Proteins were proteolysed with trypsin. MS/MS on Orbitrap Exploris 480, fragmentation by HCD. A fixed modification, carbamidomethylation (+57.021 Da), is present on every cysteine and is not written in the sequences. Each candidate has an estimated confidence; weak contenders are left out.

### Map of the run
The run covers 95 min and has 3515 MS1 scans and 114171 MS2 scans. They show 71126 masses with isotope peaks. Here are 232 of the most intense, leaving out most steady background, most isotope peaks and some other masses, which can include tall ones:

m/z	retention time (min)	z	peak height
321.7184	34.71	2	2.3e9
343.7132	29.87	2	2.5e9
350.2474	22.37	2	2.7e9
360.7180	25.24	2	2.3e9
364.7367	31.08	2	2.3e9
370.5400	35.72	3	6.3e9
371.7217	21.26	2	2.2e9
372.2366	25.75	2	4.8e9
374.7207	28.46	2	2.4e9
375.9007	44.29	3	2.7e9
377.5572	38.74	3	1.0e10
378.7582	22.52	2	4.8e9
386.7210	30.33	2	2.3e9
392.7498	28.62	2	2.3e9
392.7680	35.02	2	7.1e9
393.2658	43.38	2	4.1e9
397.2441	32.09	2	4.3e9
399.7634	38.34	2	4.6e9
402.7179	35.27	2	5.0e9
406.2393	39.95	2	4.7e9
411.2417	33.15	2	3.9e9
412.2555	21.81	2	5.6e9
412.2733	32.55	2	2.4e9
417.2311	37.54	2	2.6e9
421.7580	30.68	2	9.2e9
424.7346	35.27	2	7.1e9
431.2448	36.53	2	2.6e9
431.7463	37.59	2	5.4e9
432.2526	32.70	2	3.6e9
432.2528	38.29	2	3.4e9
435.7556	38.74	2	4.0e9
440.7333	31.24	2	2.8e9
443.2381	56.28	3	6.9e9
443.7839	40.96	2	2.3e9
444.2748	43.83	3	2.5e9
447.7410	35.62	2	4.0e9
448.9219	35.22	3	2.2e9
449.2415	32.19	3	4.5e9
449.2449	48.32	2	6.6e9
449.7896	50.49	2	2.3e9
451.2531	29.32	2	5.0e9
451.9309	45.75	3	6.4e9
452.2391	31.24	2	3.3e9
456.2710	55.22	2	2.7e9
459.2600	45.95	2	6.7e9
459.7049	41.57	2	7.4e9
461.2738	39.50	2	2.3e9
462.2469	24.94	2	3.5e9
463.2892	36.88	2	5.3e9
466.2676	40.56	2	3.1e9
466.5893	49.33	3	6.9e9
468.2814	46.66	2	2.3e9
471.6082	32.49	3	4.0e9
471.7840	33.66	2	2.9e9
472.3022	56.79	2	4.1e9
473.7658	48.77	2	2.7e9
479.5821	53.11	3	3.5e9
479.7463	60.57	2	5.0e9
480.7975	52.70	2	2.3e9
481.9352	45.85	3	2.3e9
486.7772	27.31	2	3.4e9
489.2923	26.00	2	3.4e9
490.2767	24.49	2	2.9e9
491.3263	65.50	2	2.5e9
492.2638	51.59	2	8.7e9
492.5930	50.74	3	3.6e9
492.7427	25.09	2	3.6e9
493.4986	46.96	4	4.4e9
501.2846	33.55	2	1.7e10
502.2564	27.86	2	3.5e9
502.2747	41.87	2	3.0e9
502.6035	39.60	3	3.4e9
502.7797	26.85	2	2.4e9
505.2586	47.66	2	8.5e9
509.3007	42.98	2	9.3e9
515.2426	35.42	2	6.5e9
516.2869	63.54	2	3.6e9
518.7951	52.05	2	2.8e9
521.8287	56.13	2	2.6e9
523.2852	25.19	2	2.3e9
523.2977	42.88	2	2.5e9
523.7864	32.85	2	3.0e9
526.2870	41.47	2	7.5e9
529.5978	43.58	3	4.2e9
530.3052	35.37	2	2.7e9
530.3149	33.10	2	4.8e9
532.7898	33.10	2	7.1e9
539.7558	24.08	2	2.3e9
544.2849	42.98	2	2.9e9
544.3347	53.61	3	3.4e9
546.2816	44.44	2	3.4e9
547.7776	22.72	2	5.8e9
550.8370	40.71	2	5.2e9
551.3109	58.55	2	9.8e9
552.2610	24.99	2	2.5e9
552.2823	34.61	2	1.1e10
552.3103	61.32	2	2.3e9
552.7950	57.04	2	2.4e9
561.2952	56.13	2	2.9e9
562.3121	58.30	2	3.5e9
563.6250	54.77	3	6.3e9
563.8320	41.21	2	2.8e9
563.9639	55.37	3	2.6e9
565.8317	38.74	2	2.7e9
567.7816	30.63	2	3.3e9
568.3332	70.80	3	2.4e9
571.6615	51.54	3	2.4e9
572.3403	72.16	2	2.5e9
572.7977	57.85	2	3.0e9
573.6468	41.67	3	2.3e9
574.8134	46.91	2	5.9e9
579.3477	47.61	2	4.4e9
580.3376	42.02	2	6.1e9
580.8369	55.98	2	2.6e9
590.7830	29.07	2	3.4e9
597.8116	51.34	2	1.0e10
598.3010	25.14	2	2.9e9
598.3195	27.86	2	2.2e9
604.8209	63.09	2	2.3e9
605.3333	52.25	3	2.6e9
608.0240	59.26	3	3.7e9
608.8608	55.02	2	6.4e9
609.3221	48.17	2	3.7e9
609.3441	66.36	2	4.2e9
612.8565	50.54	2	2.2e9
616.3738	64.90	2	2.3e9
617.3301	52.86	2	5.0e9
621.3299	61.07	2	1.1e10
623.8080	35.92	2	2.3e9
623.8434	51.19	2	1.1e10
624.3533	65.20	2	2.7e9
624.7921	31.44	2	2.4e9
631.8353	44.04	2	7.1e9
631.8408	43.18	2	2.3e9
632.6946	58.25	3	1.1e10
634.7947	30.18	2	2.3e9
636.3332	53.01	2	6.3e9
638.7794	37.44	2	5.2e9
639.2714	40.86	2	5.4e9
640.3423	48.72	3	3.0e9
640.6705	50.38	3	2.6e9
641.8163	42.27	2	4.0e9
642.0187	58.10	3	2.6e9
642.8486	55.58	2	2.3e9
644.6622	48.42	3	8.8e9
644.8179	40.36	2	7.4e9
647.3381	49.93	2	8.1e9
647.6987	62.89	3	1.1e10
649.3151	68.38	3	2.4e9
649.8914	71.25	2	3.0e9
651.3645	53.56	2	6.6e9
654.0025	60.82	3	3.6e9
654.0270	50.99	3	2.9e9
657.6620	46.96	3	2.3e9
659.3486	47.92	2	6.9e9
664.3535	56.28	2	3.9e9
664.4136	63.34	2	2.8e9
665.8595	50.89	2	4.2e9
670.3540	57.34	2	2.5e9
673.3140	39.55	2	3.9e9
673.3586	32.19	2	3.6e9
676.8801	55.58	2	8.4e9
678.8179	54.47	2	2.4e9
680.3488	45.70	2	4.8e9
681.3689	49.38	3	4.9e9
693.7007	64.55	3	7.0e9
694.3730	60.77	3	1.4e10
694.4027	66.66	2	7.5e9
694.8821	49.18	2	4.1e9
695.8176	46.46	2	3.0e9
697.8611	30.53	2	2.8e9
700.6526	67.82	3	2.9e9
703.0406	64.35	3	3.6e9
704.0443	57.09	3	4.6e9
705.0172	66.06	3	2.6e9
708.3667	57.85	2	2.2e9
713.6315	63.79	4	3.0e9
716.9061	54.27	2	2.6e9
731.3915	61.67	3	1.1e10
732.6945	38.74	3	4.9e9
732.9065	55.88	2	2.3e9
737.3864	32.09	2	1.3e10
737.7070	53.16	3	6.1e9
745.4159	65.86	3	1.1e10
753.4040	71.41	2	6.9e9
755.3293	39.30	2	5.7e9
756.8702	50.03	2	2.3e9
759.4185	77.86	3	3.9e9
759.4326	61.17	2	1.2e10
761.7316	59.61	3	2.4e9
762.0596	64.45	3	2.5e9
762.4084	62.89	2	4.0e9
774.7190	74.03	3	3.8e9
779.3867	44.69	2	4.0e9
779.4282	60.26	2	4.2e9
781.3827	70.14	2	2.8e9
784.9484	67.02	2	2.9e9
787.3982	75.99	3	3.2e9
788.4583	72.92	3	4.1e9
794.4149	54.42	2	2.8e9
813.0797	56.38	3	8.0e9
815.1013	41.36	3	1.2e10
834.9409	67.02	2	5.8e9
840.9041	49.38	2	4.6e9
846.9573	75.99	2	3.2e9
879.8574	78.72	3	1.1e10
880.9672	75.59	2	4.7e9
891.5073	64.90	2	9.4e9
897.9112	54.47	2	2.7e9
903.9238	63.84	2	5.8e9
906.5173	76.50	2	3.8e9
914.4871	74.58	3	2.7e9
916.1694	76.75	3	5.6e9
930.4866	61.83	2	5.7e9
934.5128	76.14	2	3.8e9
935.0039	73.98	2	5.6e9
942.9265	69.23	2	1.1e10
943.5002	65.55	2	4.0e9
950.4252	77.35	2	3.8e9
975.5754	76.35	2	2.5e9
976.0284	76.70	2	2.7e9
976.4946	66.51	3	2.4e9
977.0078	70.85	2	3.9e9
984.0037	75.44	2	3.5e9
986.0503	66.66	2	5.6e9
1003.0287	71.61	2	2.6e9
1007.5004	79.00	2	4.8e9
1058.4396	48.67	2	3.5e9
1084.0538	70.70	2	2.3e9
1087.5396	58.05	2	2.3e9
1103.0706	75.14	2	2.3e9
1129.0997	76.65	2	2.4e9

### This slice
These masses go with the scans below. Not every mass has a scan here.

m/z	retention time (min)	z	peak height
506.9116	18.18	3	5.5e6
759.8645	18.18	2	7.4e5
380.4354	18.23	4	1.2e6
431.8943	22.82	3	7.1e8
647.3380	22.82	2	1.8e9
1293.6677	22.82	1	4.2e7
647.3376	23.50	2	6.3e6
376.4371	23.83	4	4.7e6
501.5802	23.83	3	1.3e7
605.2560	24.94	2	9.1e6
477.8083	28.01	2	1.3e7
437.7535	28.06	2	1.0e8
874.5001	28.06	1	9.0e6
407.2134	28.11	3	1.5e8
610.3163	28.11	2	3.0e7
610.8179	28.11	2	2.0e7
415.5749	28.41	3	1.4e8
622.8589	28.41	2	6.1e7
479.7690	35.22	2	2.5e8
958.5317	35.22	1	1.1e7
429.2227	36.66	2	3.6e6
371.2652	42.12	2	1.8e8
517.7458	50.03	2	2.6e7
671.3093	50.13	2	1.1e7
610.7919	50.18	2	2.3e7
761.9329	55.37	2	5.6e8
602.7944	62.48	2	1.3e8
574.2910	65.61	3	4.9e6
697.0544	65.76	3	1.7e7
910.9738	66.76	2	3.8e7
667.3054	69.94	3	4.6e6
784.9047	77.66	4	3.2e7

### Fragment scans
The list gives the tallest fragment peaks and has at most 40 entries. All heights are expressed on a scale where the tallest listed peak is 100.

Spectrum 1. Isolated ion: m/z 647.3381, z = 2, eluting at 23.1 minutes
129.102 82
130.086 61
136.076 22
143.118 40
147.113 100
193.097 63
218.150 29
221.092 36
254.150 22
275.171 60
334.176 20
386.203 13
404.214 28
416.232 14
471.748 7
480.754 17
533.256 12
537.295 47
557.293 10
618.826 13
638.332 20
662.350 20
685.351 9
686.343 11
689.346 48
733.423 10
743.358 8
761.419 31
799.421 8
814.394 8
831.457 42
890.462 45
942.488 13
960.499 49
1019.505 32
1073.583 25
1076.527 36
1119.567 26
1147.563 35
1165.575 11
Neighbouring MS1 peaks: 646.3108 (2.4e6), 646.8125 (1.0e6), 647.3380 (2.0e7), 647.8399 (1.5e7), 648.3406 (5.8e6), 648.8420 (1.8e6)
Putative peptide: GYIEKGIEEGAK
P(correct): 0.99
Fragment annotation: 129.102 is y1-H2O | 130.086 is y1-NH3 | 136.076 is Y immonium | 147.113 is y1 | 193.097 is a2 | 218.150 is y2 | 221.092 is b2 | 275.171 is y3 | 334.176 is b3 | 386.203 is y4-H2O | 404.214 is y4 | 416.232 is y8 2+ | 471.748 is y9-H2O 2+ | 480.754 is y9 2+ | 533.256 is y5 | 537.295 is y10 2+ | 618.826 is y11 2+ | 638.332 is p-H2O 2+ | 685.351 is y7-H2O | 733.423 is a7 | 761.419 is b7 | 831.457 is y8 | 890.462 is b8 | 942.488 is y9-H2O | 960.499 is y9 | 1019.505 is b9 | 1073.583 is y10 | 1076.527 is b10 | 1119.567 is a11 | 1147.563 is b11

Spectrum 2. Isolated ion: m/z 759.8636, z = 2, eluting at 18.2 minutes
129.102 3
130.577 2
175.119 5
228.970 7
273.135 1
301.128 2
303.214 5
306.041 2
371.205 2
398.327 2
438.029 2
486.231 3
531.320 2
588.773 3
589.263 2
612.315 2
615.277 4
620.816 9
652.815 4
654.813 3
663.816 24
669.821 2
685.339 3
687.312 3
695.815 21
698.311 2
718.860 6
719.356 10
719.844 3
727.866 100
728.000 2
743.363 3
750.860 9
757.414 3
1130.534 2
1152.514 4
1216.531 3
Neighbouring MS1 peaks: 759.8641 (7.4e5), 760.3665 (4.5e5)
Putative peptide: VDRDEM[+15.9949]PELDRK
P(correct): 0.90
Fragment annotation: 129.102 is y1-H2O | 303.214 is y2 | 371.205 is b3 | 486.231 is b4 | 531.320 is y4 | 615.277 is b5 | 620.816 is y10-CH4SO 2+ | 652.815 is y10 2+ | 698.311 is b6-CH4SO | 727.866 is p-CH4SO 2+ | 750.860 is p-H2O 2+ | 757.414 is y6 | 1130.534 is y9-H2O | 1152.514 is b10-CH4SO | 1216.531 is b10

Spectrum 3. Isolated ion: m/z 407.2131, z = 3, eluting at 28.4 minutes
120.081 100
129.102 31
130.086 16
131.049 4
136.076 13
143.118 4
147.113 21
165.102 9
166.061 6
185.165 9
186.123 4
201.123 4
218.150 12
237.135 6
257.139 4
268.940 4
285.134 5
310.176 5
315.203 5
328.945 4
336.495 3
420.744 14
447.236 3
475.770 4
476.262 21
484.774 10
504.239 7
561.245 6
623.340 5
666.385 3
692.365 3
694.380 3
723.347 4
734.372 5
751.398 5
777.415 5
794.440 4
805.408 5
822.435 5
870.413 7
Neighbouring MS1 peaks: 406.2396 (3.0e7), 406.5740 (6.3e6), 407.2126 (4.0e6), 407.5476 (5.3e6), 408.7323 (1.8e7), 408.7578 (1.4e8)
Putative peptide: IVHFFEHYK
P(correct): 0.99
Fragment annotation: 120.081 is F immonium | 129.102 is y1-H2O | 130.086 is y1-NH3 | 136.076 is Y immonium | 147.113 is y1 | 185.165 is a2 | 237.135 is internal-VH | 257.139 is internal-HF-CO | 285.134 is internal-HF | 310.176 is y2 | 336.495 is y7 3+ | 447.236 is y3 | 504.239 is y7 2+ | 561.245 is internal-HFFE | 723.347 is y5 | 870.413 is y6

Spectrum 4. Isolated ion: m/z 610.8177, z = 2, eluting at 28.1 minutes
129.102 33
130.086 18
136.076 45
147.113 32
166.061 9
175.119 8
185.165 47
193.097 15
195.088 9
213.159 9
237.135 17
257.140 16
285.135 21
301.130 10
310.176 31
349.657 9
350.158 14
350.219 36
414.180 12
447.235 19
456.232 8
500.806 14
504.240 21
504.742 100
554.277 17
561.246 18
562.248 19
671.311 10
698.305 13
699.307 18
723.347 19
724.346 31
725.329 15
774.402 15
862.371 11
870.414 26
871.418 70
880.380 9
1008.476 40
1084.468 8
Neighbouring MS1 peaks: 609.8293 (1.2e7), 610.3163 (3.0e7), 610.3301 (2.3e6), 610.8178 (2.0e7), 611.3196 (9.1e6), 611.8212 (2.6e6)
Putative peptide: IVHFFEHYK selected as M+1
P(correct): 0.99
Fragment annotation: 129.102 is y1-H2O | 130.086 is y1-NH3 | 136.076 is Y immonium | 147.113 is y1 | 185.165 is a2 | 213.159 is b2 | 310.176 is y2 | 350.219 is b3 | 414.180 is internal-FEH | 447.235 is y3 | 504.240 is y7 2+ | 504.742 is y7 2+ isotope | 561.246 is internal-HFFE | 562.248 is internal-HFFE isotope | 723.347 is y5 | 724.346 is y5 isotope | 870.414 is y6 | 871.418 is y6 isotope

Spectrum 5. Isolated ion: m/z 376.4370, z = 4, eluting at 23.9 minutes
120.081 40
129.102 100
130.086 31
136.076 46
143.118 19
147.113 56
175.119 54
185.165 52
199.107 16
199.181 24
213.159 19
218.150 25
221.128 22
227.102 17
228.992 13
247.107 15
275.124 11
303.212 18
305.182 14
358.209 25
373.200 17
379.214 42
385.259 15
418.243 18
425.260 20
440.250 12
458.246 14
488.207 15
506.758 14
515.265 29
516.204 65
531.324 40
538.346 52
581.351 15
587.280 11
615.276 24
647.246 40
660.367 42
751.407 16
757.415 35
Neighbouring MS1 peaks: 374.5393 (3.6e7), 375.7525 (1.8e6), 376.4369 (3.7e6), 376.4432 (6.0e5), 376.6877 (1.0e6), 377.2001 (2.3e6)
Against scan 2, this peptide measures about 15.99 Da lighter. Shared peaks include that scan's b5, y2, y4 and y6.
Putative peptide: VDRDEMPELDRK
P(correct): 0.99
Fragment annotation: 129.102 is y1-H2O | 130.086 is y1-NH3 | 147.113 is y1 | 303.212 is y2 | 379.214 is y6 2+ | 418.243 is y3 | 516.204 is internal-DRDE | 531.324 is y4 | 587.280 is a5 | 615.276 is b5 | 660.367 is y5 | 757.415 is y6

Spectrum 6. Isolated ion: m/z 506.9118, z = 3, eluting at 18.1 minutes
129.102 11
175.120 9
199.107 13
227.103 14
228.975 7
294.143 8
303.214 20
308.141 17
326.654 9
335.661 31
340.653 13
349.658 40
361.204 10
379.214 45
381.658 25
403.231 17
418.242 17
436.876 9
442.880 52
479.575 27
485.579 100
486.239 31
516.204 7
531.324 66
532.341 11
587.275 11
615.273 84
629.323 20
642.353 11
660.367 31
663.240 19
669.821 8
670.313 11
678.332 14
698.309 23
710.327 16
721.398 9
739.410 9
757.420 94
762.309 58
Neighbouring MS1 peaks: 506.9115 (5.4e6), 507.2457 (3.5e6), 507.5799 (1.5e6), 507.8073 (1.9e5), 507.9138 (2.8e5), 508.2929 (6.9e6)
Same neutral mass as scan 2, at another charge and at about the same time. The peaks in common include scan 2's b5, y2, y4 and y6.
Putative peptide: VDRDEM[+15.9949]PELDRK
P(correct): 0.99
Fragment annotation: 129.102 is y1-H2O | 199.107 is internal-PE-CO | 227.103 is internal-PE | 303.214 is y2 | 308.141 is b5 2+ | 379.214 is y6 2+ | 381.658 is b6 2+ | 418.242 is y3 | 485.579 is p-CH4SO 3+ | 516.204 is internal-DRDE | 531.324 is y4 | 587.275 is a5 | 615.273 is b5 | 642.353 is y5-H2O | 660.367 is y5 | 678.332 is y11-CH4SO 2+ | 698.309 is b6-CH4SO | 710.327 is y11 2+ | 739.410 is y6-H2O | 757.420 is y6 | 762.309 is b6

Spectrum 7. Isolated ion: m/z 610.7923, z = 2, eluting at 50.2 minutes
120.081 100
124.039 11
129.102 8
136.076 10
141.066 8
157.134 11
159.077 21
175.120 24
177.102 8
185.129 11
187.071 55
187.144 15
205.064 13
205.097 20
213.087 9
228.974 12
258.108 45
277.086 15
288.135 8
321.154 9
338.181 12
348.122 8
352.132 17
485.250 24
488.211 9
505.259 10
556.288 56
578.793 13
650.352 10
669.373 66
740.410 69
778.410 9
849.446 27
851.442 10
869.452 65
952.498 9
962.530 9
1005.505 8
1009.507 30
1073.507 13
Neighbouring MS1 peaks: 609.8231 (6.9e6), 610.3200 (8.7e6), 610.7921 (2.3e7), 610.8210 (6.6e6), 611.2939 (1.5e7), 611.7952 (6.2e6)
Putative peptide: FGM[+15.9949]EALAFYR
P(correct): 0.99
Fragment annotation: 120.081 is F immonium | 136.076 is Y immonium | 157.134 is internal-AL-CO | 175.120 is y1 | 177.102 is a2 | 185.129 is internal-AL | 205.064 is internal-GM[+15.9949] | 205.097 is b2 | 277.086 is internal-M[+15.9949]E | 288.135 is b3-CH4SO | 321.154 is y2-NH3 | 338.181 is y2 | 348.122 is internal-M[+15.9949]EA | 352.132 is b3 | 485.250 is y3 | 488.211 is b5-CH4SO | 556.288 is y4 | 578.793 is p-CH4SO 2+ | 669.373 is y5 | 740.410 is y6 | 851.442 is y7-H2O | 869.452 is y7 | 1009.507 is y9-CH4SO | 1073.507 is y9

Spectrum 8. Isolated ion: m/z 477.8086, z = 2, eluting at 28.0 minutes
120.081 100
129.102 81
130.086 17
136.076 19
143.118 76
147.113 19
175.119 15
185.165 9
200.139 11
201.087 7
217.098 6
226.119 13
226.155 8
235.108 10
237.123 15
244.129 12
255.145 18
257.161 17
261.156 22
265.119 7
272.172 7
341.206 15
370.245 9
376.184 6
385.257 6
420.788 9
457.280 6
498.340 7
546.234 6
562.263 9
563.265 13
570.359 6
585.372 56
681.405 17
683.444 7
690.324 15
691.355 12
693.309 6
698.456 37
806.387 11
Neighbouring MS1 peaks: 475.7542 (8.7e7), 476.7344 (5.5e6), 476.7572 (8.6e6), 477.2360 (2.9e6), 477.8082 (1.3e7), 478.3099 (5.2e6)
Putative peptide: KAKELLPR
P(correct): 0.90
Fragment annotation: 175.119 is y1 | 200.139 is b2 | 255.145 is y2-NH3 | 272.172 is y2 | 385.257 is y3 | 457.280 is b4 | 498.340 is y4 | 570.359 is b5 | 683.444 is b6

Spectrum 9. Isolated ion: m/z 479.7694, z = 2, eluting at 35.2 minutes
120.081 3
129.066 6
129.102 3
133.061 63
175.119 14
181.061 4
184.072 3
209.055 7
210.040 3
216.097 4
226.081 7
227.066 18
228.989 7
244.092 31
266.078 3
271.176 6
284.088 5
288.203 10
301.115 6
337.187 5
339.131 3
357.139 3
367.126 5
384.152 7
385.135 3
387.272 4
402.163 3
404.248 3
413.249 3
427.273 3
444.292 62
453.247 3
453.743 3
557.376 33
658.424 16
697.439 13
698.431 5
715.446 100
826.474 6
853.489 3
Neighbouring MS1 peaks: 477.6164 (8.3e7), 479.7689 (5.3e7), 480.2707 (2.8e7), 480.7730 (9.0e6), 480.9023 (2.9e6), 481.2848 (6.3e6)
Putative peptide: DQGTIGVLR
P(correct): 0.99
Fragment annotation: 175.119 is y1 | 216.097 is a2 | 226.081 is b2-H2O | 227.066 is b2-NH3 | 244.092 is b2 | 271.176 is y2-NH3 | 284.088 is b3-NH3 | 288.203 is y2 | 301.115 is b3 | 384.152 is b4-H2O | 385.135 is b4-NH3 | 387.272 is y3 | 402.163 is b4 | 413.249 is y8-H2O 2+ | 444.292 is y4 | 557.376 is y5 | 658.424 is y6 | 697.439 is y7-H2O | 715.446 is y7 | 826.474 is y8-NH3

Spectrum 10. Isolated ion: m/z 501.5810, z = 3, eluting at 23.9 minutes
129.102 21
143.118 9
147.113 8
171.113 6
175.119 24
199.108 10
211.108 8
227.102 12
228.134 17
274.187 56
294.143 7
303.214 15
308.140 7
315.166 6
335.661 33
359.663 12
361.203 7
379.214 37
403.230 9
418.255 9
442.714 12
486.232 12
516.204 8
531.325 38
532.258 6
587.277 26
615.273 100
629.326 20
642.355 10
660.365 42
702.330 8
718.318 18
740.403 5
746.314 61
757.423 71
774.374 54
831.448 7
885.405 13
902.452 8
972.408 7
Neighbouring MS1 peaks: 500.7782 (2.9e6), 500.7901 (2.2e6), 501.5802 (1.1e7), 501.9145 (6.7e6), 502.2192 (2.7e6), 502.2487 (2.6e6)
Same neutral mass as scan 5, at another charge and at about the same time. Shared peaks include scan 5's b5, y1, y2, y4, y5, y6 and y6 2+.
Putative peptide: VDRDEMPELDRK
P(correct): 0.99
Fragment annotation: 129.102 is y1-H2O | 147.113 is y1 | 199.108 is internal-PE-CO | 227.102 is internal-PE | 303.214 is y2 | 308.140 is b5 2+ | 379.214 is y6 2+ | 486.232 is b4 | 516.204 is internal-DRDE | 531.325 is y4 | 587.277 is a5 | 615.273 is b5 | 642.355 is y5-H2O | 660.365 is y5 | 702.330 is y11 2+ | 718.318 is a6 | 746.314 is b6 | 757.423 is y6 | 972.408 is b8

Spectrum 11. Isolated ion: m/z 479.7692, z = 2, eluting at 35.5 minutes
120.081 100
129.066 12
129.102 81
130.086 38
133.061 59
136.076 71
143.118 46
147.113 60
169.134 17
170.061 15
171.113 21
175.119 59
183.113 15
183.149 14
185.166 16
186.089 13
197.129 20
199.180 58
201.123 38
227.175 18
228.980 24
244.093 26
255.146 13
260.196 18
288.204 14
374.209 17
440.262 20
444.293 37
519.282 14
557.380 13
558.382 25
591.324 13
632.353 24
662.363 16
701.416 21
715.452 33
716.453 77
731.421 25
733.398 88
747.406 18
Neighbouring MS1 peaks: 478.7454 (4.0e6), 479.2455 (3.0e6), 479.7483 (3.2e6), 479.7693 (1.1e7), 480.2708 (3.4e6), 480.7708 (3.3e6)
The same precursor as scan 9 and at about the same time. Shared peaks include that scan's b2, y1, y2, y4, y5 and y7.
Putative peptide: DQGTIGVLR
P(correct): 0.90
Fragment annotation: 175.119 is y1 | 244.093 is b2 | 288.204 is y2 | 444.293 is y4 | 557.380 is y5 | 715.452 is y7

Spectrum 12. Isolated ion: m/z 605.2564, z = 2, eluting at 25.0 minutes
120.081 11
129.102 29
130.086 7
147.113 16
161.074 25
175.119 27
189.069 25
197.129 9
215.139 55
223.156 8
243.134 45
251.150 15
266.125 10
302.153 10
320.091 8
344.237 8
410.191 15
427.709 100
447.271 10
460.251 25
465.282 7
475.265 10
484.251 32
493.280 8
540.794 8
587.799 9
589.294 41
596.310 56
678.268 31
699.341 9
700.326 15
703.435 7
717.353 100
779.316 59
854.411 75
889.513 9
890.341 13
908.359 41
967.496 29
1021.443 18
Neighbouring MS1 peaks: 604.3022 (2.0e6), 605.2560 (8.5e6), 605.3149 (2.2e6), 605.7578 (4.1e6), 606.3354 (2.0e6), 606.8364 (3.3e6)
Putative peptide: GMLETGSERDD
P(correct): 0.90
Fragment annotation: 161.074 is a2 | 189.069 is b2 | 302.153 is b3 | 678.268 is y6 | 779.316 is y7 | 890.341 is y8-H2O | 908.359 is y8 | 1021.443 is y9

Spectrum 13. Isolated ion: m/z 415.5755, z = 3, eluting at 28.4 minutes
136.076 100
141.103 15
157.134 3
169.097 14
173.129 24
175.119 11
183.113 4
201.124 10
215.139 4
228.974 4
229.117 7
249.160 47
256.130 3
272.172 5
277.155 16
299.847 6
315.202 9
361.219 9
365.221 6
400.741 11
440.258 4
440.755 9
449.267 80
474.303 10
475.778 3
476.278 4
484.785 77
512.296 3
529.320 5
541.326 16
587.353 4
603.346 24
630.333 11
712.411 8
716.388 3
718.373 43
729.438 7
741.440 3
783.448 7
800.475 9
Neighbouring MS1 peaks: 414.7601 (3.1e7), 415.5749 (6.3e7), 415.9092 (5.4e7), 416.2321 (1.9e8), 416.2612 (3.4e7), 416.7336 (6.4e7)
Putative peptide: YLAPASITRPR
P(correct): 0.99
Fragment annotation: 136.076 is Y immonium | 141.103 is internal-AP-CO | 169.097 is internal-AP | 173.129 is internal-SI-CO | 175.119 is y1 | 183.113 is internal-SI-H2O | 201.124 is internal-SI | 215.139 is internal-IT | 249.160 is a2 | 256.130 is internal-PAS | 272.172 is y2 | 277.155 is b2 | 299.847 is y8 3+ | 361.219 is y10 3+ | 365.221 is y6 2+ | 400.741 is y7 2+ | 440.258 is y8-H2O 2+ | 440.755 is y8-NH3 2+ | 449.267 is y8 2+ | 475.778 is y9-H2O 2+ | 476.278 is y9-H2O 2+ isotope | 484.785 is y9 2+ | 512.296 is y4-NH3 | 529.320 is y4 | 541.326 is y10 2+ | 712.411 is y6-NH3 | 729.438 is y6 | 783.448 is y7-NH3 | 800.475 is y7

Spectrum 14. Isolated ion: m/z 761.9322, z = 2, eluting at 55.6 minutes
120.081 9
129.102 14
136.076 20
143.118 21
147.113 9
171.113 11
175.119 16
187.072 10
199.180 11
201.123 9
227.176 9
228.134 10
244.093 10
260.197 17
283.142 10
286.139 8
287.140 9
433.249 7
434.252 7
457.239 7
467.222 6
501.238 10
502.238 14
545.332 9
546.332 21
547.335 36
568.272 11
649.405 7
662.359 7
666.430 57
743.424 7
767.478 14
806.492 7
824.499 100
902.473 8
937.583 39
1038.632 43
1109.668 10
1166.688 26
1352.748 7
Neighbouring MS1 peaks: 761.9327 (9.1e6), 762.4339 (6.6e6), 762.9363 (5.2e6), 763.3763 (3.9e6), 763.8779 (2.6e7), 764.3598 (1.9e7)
Putative peptide: GIGEGATIGTPPALLR
P(correct): 0.80
Other contenders: GIGEGATIGTPPALIR (confidence 0.20)
Mass alone cannot separate the I and L versions.
Fragment annotation for the leading candidate: 143.118 is a2 | 171.113 is b2 | 175.119 is y1 | 187.072 is internal-GE | 199.180 is internal-LL-CO | 227.176 is internal-LL | 228.134 is b3 | 244.093 is internal-GEG | 467.222 is b6-H2O | 546.332 is y11-H2O 2+ | 568.272 is b7-H2O | 649.405 is y6-NH3 | 666.430 is y6 | 767.478 is y7 | 806.492 is y8-H2O | 824.499 is y8 | 937.583 is y9 | 1038.632 is y10 | 1109.668 is y11 | 1166.688 is y12 | 1352.748 is y14

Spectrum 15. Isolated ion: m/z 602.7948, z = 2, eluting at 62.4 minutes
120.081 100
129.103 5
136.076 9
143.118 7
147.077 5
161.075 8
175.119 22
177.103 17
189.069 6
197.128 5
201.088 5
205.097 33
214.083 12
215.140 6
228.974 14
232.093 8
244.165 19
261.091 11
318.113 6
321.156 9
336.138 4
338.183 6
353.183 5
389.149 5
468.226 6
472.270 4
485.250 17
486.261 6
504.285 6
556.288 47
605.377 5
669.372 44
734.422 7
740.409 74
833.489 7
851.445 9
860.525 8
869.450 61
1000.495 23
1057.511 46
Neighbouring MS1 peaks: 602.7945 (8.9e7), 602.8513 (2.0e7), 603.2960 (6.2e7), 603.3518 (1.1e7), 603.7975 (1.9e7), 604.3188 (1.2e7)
Against scan 7, this peptide measures about 15.99 Da lighter. The peaks in common include that scan's b2, y1, y2, y3, y4, y5, y6 and y7. Shifted by that mass: that scan's b3 to 336.138, y9 to 1057.511.
Putative peptide: FGMEALAFYR
P(correct): 0.99
Fragment annotation: 120.081 is F immonium | 136.076 is Y immonium | 161.075 is internal-GM-CO | 175.119 is y1 | 177.103 is a2 | 189.069 is internal-GM | 201.088 is internal-EA | 205.097 is b2 | 261.091 is internal-ME | 318.113 is internal-GME | 321.156 is y2-NH3 | 336.138 is b3 | 338.183 is y2 | 389.149 is internal-GMEA | 468.226 is y3-NH3 | 485.250 is y3 | 556.288 is y4 | 669.372 is y5 | 740.409 is y6 | 851.445 is y7-H2O | 869.450 is y7 | 1000.495 is y8 | 1057.511 is y9

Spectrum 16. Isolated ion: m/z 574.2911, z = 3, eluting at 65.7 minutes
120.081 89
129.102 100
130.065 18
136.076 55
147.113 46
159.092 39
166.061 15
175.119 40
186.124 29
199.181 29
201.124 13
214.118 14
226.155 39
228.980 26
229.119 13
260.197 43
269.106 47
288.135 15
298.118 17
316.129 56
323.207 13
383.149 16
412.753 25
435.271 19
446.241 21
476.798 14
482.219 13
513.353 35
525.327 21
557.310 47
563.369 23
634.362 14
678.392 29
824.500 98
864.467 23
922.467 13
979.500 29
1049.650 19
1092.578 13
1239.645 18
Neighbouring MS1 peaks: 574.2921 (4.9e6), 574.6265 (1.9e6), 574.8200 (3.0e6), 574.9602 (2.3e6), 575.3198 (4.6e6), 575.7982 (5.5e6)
Putative peptide: MHNVFLDWDKLFR
P(correct): 0.99
Fragment annotation: 120.081 is F immonium | 159.092 is W immonium | 175.119 is y1 | 269.106 is b2 | 383.149 is b3 | 435.271 is y3 | 482.219 is b4 | 563.369 is y4 | 678.392 is y5 | 864.467 is y6 | 979.500 is y7 | 1092.578 is y8 | 1239.645 is y9

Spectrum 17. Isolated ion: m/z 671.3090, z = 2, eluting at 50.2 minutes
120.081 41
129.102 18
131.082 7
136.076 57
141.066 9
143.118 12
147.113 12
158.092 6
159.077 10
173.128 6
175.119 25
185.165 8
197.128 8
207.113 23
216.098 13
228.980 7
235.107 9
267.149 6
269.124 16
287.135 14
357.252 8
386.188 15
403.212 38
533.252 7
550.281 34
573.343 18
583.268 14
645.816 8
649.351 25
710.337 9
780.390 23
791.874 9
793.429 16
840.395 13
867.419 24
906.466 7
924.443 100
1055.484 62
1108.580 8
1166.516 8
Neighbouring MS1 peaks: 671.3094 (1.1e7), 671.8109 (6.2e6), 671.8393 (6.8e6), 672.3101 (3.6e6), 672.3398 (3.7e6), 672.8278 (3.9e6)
Putative peptide: unassigned

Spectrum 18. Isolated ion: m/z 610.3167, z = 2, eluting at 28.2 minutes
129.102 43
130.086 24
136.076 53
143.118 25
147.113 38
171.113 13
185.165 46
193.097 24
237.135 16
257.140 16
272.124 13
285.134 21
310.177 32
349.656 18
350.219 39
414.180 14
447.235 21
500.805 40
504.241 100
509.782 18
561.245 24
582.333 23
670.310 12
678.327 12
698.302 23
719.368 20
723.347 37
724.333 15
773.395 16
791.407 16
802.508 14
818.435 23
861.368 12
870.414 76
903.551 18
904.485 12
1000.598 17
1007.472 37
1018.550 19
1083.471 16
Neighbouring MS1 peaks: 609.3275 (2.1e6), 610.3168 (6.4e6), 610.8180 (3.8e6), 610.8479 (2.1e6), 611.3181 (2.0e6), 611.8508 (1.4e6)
The same neutral mass as scan 3, at another charge and at about the same time. The peaks in common include scan 3's y1, y2, y3, y5, y6 and y7 2+.
Putative peptide: IVHFFEHYK
P(correct): 0.99
Fragment annotation: 129.102 is y1-H2O | 130.086 is y1-NH3 | 136.076 is Y immonium | 147.113 is y1 | 185.165 is a2 | 237.135 is internal-VH | 257.140 is internal-HF-CO | 285.134 is internal-HF | 310.177 is y2 | 350.219 is b3 | 414.180 is internal-FEH | 447.235 is y3 | 504.241 is y7 2+ | 561.245 is internal-HFFE | 723.347 is y5 | 773.395 is b6 | 870.414 is y6 | 1007.472 is y7

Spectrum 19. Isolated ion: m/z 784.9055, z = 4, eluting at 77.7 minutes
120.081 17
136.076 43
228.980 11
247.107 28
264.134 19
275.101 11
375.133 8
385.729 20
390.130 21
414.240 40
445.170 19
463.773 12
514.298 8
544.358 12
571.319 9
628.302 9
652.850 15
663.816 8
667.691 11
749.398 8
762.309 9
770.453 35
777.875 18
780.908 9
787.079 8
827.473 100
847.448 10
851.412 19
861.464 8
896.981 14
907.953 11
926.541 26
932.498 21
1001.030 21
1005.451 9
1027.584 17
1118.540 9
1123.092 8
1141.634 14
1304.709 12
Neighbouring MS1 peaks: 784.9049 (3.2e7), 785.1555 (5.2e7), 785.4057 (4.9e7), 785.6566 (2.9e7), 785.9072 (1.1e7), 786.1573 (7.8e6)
Putative peptide: QYDMQLLMIHAVEFIYNTVGPEGVK[+14.0157]AR
P(correct): 0.35
Fragment annotation: 120.081 is F immonium | 136.076 is Y immonium | 264.134 is a2 | 275.101 is b2-NH3 | 375.133 is internal-DMQ | 385.729 is y7 2+ | 390.130 is b3-NH3 | 414.240 is y8 2+ | 463.773 is y9 2+ | 514.298 is y10 2+ | 544.358 is y5 | 571.319 is y11 2+ | 628.302 is b10-H2O 2+ | 652.850 is y12 2+ | 663.816 is b11-H2O 2+ | 667.691 is y18 3+ | 762.309 is b6-NH3 | 770.453 is y7 | 777.875 is b13-H2O 2+ | 827.473 is y8 | 847.448 is y15 2+ | 851.412 is b14-H2O 2+ | 896.981 is y16 2+ | 907.953 is b15-H2O 2+ | 926.541 is y9 | 932.498 is y17 2+ | 1001.030 is y18 2+ | 1005.451 is b8-H2O | 1027.584 is y10 | 1118.540 is b9-H2O | 1123.092 is y20 2+ | 1141.634 is y11

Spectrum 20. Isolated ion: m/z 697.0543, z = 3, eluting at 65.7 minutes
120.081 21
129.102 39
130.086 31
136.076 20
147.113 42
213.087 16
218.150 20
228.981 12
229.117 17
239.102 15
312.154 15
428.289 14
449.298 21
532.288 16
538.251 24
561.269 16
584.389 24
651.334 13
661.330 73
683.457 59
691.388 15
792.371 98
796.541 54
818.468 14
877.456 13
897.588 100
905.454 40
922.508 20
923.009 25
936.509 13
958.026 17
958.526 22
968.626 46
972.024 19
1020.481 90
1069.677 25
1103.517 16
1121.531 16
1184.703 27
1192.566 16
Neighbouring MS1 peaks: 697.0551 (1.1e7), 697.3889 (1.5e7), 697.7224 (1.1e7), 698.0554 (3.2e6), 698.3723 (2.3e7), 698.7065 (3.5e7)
Putative peptide: DRLFEMLDTATLVRPIAK
P(correct): 0.99
Fragment annotation: 120.081 is F immonium | 129.102 is y1-H2O | 130.086 is y1-NH3 | 147.113 is y1 | 218.150 is y2 | 229.117 is internal-LD | 428.289 is y4 | 449.298 is y8 2+ | 532.288 is b4 | 561.269 is b9 2+ | 584.389 is y5 | 661.330 is b5 | 683.457 is y6 | 792.371 is b6 | 796.541 is y7 | 877.456 is a7 | 897.588 is y8 | 905.454 is b7 | 936.509 is b16 2+ | 968.626 is y9 | 972.024 is b17 2+ | 1020.481 is b8 | 1069.677 is y10 | 1103.517 is b9-H2O | 1121.531 is b9 | 1184.703 is y11 | 1192.566 is b10

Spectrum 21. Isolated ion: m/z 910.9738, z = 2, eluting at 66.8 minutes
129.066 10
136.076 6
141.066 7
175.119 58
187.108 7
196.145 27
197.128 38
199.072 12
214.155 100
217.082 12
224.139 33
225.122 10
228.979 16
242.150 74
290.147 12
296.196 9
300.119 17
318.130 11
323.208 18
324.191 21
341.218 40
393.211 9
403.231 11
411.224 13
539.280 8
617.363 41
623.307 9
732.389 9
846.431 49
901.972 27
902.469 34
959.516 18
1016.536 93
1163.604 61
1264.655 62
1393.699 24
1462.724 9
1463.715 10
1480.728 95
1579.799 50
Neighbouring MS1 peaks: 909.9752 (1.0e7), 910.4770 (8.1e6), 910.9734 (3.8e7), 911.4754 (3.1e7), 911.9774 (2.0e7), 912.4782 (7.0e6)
Putative peptide: QLVSETFGINDTLLDR
P(correct): 0.99
Fragment annotation: 175.119 is y1 | 187.108 is internal-VS | 199.072 is internal-SE-H2O | 214.155 is a2 | 217.082 is internal-SE | 224.139 is b2-H2O | 225.122 is b2-NH3 | 242.150 is b2 | 290.147 is y2 | 300.119 is internal-SET-H2O | 318.130 is internal-SET | 323.208 is b3-H2O | 324.191 is b3-NH3 | 341.218 is b3 | 403.231 is y3 | 411.224 is b4-NH3 | 539.280 is b5-H2O | 617.363 is y5 | 732.389 is y6 | 846.431 is y7 | 901.972 is p-H2O 2+ | 902.469 is p-NH3 2+ | 959.516 is y8 | 1016.536 is y9 | 1163.604 is y10 | 1264.655 is y11 | 1393.699 is y12 | 1462.724 is y13-H2O | 1463.715 is y13-H2O isotope | 1480.728 is y13 | 1579.799 is y14

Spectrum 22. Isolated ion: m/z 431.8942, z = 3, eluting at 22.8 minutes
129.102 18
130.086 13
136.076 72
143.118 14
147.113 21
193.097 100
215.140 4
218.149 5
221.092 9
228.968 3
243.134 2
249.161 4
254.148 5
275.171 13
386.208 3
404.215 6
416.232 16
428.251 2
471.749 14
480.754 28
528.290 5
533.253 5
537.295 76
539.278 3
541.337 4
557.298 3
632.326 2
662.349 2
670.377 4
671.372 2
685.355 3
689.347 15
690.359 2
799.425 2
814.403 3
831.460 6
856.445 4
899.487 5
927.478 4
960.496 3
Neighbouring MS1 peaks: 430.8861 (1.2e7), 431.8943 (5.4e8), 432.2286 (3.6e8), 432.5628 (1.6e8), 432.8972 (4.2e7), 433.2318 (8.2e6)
The same neutral mass as scan 1, in a different charge state and at about the same time. Recurring here: that scan's y3, y4, y5, y8, y8 2+, y9, y9 2+ and y10 2+.
Putative peptide: GYIEKGIEEGAK
P(correct): 0.99
Fragment annotation: 129.102 is y1-H2O | 130.086 is y1-NH3 | 136.076 is Y immonium | 147.113 is y1 | 193.097 is a2 | 215.140 is internal-IE-CO | 218.149 is y2 | 221.092 is b2 | 243.134 is internal-IE | 275.171 is y3 | 386.208 is y4-H2O | 404.215 is y4 | 416.232 is y8 2+ | 428.251 is internal-IEKG | 471.749 is y9-H2O 2+ | 480.754 is y9 2+ | 528.290 is y10-H2O 2+ | 533.253 is y5 | 537.295 is y10 2+ | 685.355 is y7-H2O | 831.460 is y8 | 960.496 is y9

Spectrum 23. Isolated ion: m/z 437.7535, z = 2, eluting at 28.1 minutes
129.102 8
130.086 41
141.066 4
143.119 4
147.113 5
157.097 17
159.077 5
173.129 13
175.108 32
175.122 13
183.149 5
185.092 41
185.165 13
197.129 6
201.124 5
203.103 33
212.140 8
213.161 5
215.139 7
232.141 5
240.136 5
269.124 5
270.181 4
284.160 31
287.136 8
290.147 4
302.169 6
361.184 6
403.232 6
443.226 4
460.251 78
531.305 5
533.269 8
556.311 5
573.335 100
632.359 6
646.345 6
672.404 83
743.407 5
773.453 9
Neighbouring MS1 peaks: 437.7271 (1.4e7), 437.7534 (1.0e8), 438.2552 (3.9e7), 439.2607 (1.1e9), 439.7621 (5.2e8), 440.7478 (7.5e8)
Putative peptide: TTVLGVER
P(correct): 0.99
Fragment annotation: 129.102 is internal-GV-CO | 157.097 is internal-GV | 173.129 is internal-TV-CO | 175.108 is a2 | 185.092 is b2-H2O | 185.165 is internal-VL-CO | 201.124 is internal-TV | 203.103 is b2 | 213.161 is internal-VL | 270.181 is internal-VLG | 284.160 is b3-H2O | 287.136 is y2-NH3 | 302.169 is b3 | 403.232 is y3 | 443.226 is y4-NH3 | 460.251 is y4 | 556.311 is y5-NH3 | 573.335 is y5 | 672.404 is y6 | 773.453 is y7

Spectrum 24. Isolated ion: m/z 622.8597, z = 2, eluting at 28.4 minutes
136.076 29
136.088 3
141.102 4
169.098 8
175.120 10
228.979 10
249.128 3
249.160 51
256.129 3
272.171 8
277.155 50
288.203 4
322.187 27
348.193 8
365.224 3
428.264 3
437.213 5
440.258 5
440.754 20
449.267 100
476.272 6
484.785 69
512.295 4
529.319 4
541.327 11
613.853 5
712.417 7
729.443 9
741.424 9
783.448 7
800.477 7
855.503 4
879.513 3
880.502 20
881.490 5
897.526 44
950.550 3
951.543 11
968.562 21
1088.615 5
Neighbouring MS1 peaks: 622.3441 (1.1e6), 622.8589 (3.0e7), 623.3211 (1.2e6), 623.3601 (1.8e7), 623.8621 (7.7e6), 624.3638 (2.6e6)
Same neutral mass as scan 13, in a different charge state and at about the same time. Recurring here: that scan's y2, y4, y6, y6 2+, y7, y8 2+, y9 2+ and y10 2+.
Putative peptide: YLAPASITRPR
P(correct): 0.99
Fragment annotation: 136.076 is Y immonium | 141.102 is internal-AP-CO | 169.098 is internal-AP | 175.120 is y1 | 249.160 is a2 | 256.129 is internal-PAS | 272.171 is y2 | 277.155 is b2 | 348.193 is b3 | 365.224 is y6 2+ | 440.258 is y8-H2O 2+ | 440.754 is y8-NH3 2+ | 449.267 is y8 2+ | 476.272 is y9-NH3 2+ | 484.785 is y9 2+ | 512.295 is y4-NH3 | 529.319 is y4 | 541.327 is y10 2+ | 613.853 is p-H2O 2+ | 712.417 is y6-NH3 | 729.443 is y6 | 783.448 is y7-NH3 | 800.477 is y7 | 879.513 is y8-H2O | 880.502 is y8-NH3 | 897.526 is y8 | 950.550 is y9-H2O | 951.543 is y9-NH3 | 968.562 is y9

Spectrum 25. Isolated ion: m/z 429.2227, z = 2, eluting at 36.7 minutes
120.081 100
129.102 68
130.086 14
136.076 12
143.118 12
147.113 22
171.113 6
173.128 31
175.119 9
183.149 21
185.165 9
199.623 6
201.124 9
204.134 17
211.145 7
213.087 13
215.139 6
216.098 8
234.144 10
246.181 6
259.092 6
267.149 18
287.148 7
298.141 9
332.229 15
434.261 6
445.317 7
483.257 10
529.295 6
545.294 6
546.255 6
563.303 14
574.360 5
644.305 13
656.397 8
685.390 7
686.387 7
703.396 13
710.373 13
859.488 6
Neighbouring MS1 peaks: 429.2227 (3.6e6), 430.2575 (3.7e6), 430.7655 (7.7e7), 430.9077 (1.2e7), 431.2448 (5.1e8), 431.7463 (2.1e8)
Putative peptide: FFESISK
P(correct): 0.95
Fragment annotation: 120.081 is F immonium | 129.102 is y1-H2O | 130.086 is y1-NH3 | 147.113 is y1 | 234.144 is y2 | 267.149 is a2 | 434.261 is y4 | 545.294 is y5-H2O | 563.303 is y5 | 710.373 is y6

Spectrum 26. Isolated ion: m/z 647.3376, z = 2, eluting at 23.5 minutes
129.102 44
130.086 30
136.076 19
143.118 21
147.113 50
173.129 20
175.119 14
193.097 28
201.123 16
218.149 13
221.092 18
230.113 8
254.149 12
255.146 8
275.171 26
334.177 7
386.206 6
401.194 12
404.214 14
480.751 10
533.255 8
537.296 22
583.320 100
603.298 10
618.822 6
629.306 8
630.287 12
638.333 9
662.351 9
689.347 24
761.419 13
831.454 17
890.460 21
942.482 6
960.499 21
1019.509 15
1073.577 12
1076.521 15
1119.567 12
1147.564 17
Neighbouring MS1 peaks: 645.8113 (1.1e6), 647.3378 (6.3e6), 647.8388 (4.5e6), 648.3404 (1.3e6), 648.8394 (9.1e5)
The same neutral mass as scan 22, in a different charge state. Recurring here: scan 22's y2, y3, y4, y5, y8, y9, y9 2+ and y10 2+.
Putative peptide: GYIEKGIEEGAK
P(correct): 0.99
Fragment annotation: 129.102 is y1-H2O | 130.086 is y1-NH3 | 136.076 is Y immonium | 147.113 is y1 | 193.097 is a2 | 201.123 is y2-NH3 | 218.149 is y2 | 221.092 is b2 | 275.171 is y3 | 334.177 is b3 | 386.206 is y4-H2O | 404.214 is y4 | 480.751 is y9 2+ | 533.255 is y5 | 537.296 is y10 2+ | 618.822 is y11 2+ | 629.306 is y6-NH3 | 638.333 is p-H2O 2+ | 761.419 is b7 | 831.454 is y8 | 890.460 is b8 | 942.482 is y9-H2O | 960.499 is y9 | 1019.509 is b9 | 1073.577 is y10 | 1076.521 is b10 | 1119.567 is a11 | 1147.564 is b11

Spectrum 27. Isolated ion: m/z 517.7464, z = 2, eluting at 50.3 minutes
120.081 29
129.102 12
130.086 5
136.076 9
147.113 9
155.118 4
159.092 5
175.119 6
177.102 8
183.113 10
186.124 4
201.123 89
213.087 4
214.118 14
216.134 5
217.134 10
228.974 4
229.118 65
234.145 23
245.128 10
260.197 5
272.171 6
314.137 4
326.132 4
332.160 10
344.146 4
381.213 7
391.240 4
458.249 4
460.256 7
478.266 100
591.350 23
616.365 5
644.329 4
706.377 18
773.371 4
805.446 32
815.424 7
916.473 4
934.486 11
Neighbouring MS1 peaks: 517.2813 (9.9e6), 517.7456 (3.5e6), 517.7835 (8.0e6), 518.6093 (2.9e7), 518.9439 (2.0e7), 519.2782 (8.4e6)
Putative peptide: FNEWWPR
P(correct): 0.90
Fragment annotation: 120.081 is F immonium | 159.092 is W immonium | 175.119 is y1 | 272.171 is y2 | 458.249 is y3 | 644.329 is y4 | 773.371 is y5

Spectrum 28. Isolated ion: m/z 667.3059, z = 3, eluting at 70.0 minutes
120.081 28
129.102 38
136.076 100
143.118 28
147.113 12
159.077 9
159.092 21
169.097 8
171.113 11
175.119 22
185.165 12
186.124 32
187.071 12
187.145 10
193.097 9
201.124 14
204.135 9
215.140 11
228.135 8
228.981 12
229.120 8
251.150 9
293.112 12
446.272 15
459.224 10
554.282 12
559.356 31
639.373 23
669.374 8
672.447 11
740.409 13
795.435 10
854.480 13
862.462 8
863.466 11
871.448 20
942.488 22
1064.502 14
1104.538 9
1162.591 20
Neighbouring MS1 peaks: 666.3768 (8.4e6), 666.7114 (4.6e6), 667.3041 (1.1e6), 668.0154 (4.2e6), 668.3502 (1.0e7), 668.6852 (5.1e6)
Putative peptide: no reliable match

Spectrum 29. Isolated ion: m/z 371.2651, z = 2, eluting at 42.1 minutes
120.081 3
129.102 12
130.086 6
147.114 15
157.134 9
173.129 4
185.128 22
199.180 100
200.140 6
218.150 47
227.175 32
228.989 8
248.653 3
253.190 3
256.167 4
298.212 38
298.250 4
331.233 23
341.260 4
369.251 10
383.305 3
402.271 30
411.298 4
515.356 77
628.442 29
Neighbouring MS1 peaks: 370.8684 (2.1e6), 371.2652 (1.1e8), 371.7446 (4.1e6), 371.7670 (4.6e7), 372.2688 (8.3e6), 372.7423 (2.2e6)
Putative peptide: LLLAIAK
P(correct): 0.98
Fragment annotation: 129.102 is y1-H2O | 130.086 is y1-NH3 | 147.114 is y1 | 157.134 is internal-LA-CO | 185.128 is internal-LA | 199.180 is a2 | 200.140 is y2-H2O | 218.150 is y2 | 227.175 is b2 | 256.167 is internal-AIA | 298.212 is internal-LLA | 331.233 is y3 | 369.251 is internal-LAIA | 383.305 is a4 | 402.271 is y4 | 411.298 is b4 | 515.356 is y5 | 628.442 is y6

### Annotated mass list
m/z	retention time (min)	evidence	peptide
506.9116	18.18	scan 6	VDRDEM[+15.9949]PELDRK
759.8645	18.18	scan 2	VDRDEM[+15.9949]PELDRK
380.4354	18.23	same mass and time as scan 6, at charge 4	VDRDEM[+15.9949]PELDRK
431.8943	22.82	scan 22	GYIEKGIEEGAK
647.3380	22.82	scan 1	GYIEKGIEEGAK
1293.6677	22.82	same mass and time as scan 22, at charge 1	GYIEKGIEEGAK
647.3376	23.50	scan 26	GYIEKGIEEGAK
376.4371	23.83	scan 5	VDRDEMPELDRK
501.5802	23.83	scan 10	VDRDEMPELDRK
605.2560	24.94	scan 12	GMLETGSERDD
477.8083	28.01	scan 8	KAKELLPR
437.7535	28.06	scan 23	TTVLGVER
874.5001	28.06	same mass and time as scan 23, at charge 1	TTVLGVER
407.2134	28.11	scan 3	IVHFFEHYK
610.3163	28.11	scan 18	IVHFFEHYK
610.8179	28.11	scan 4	IVHFFEHYK selected as M+1
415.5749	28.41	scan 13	YLAPASITRPR
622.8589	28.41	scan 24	YLAPASITRPR
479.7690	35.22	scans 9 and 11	DQGTIGVLR
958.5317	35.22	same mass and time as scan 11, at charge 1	DQGTIGVLR
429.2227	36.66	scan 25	FFESISK
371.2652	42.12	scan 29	LLLAIAK
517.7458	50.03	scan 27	FNEWWPR
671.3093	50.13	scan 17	not assigned
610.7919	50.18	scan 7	FGM[+15.9949]EALAFYR
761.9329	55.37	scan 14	GIGEGATIGTPPALLR (I or L uncertain)
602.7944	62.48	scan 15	FGMEALAFYR
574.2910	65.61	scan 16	MHNVFLDWDKLFR
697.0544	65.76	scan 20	DRLFEMLDTATLVRPIAK
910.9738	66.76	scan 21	QLVSETFGINDTLLDR
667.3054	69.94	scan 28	not assigned
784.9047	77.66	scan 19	QYDMQLLMIHAVEFIYNTVGPEGVK[+14.0157]AR (only a guess)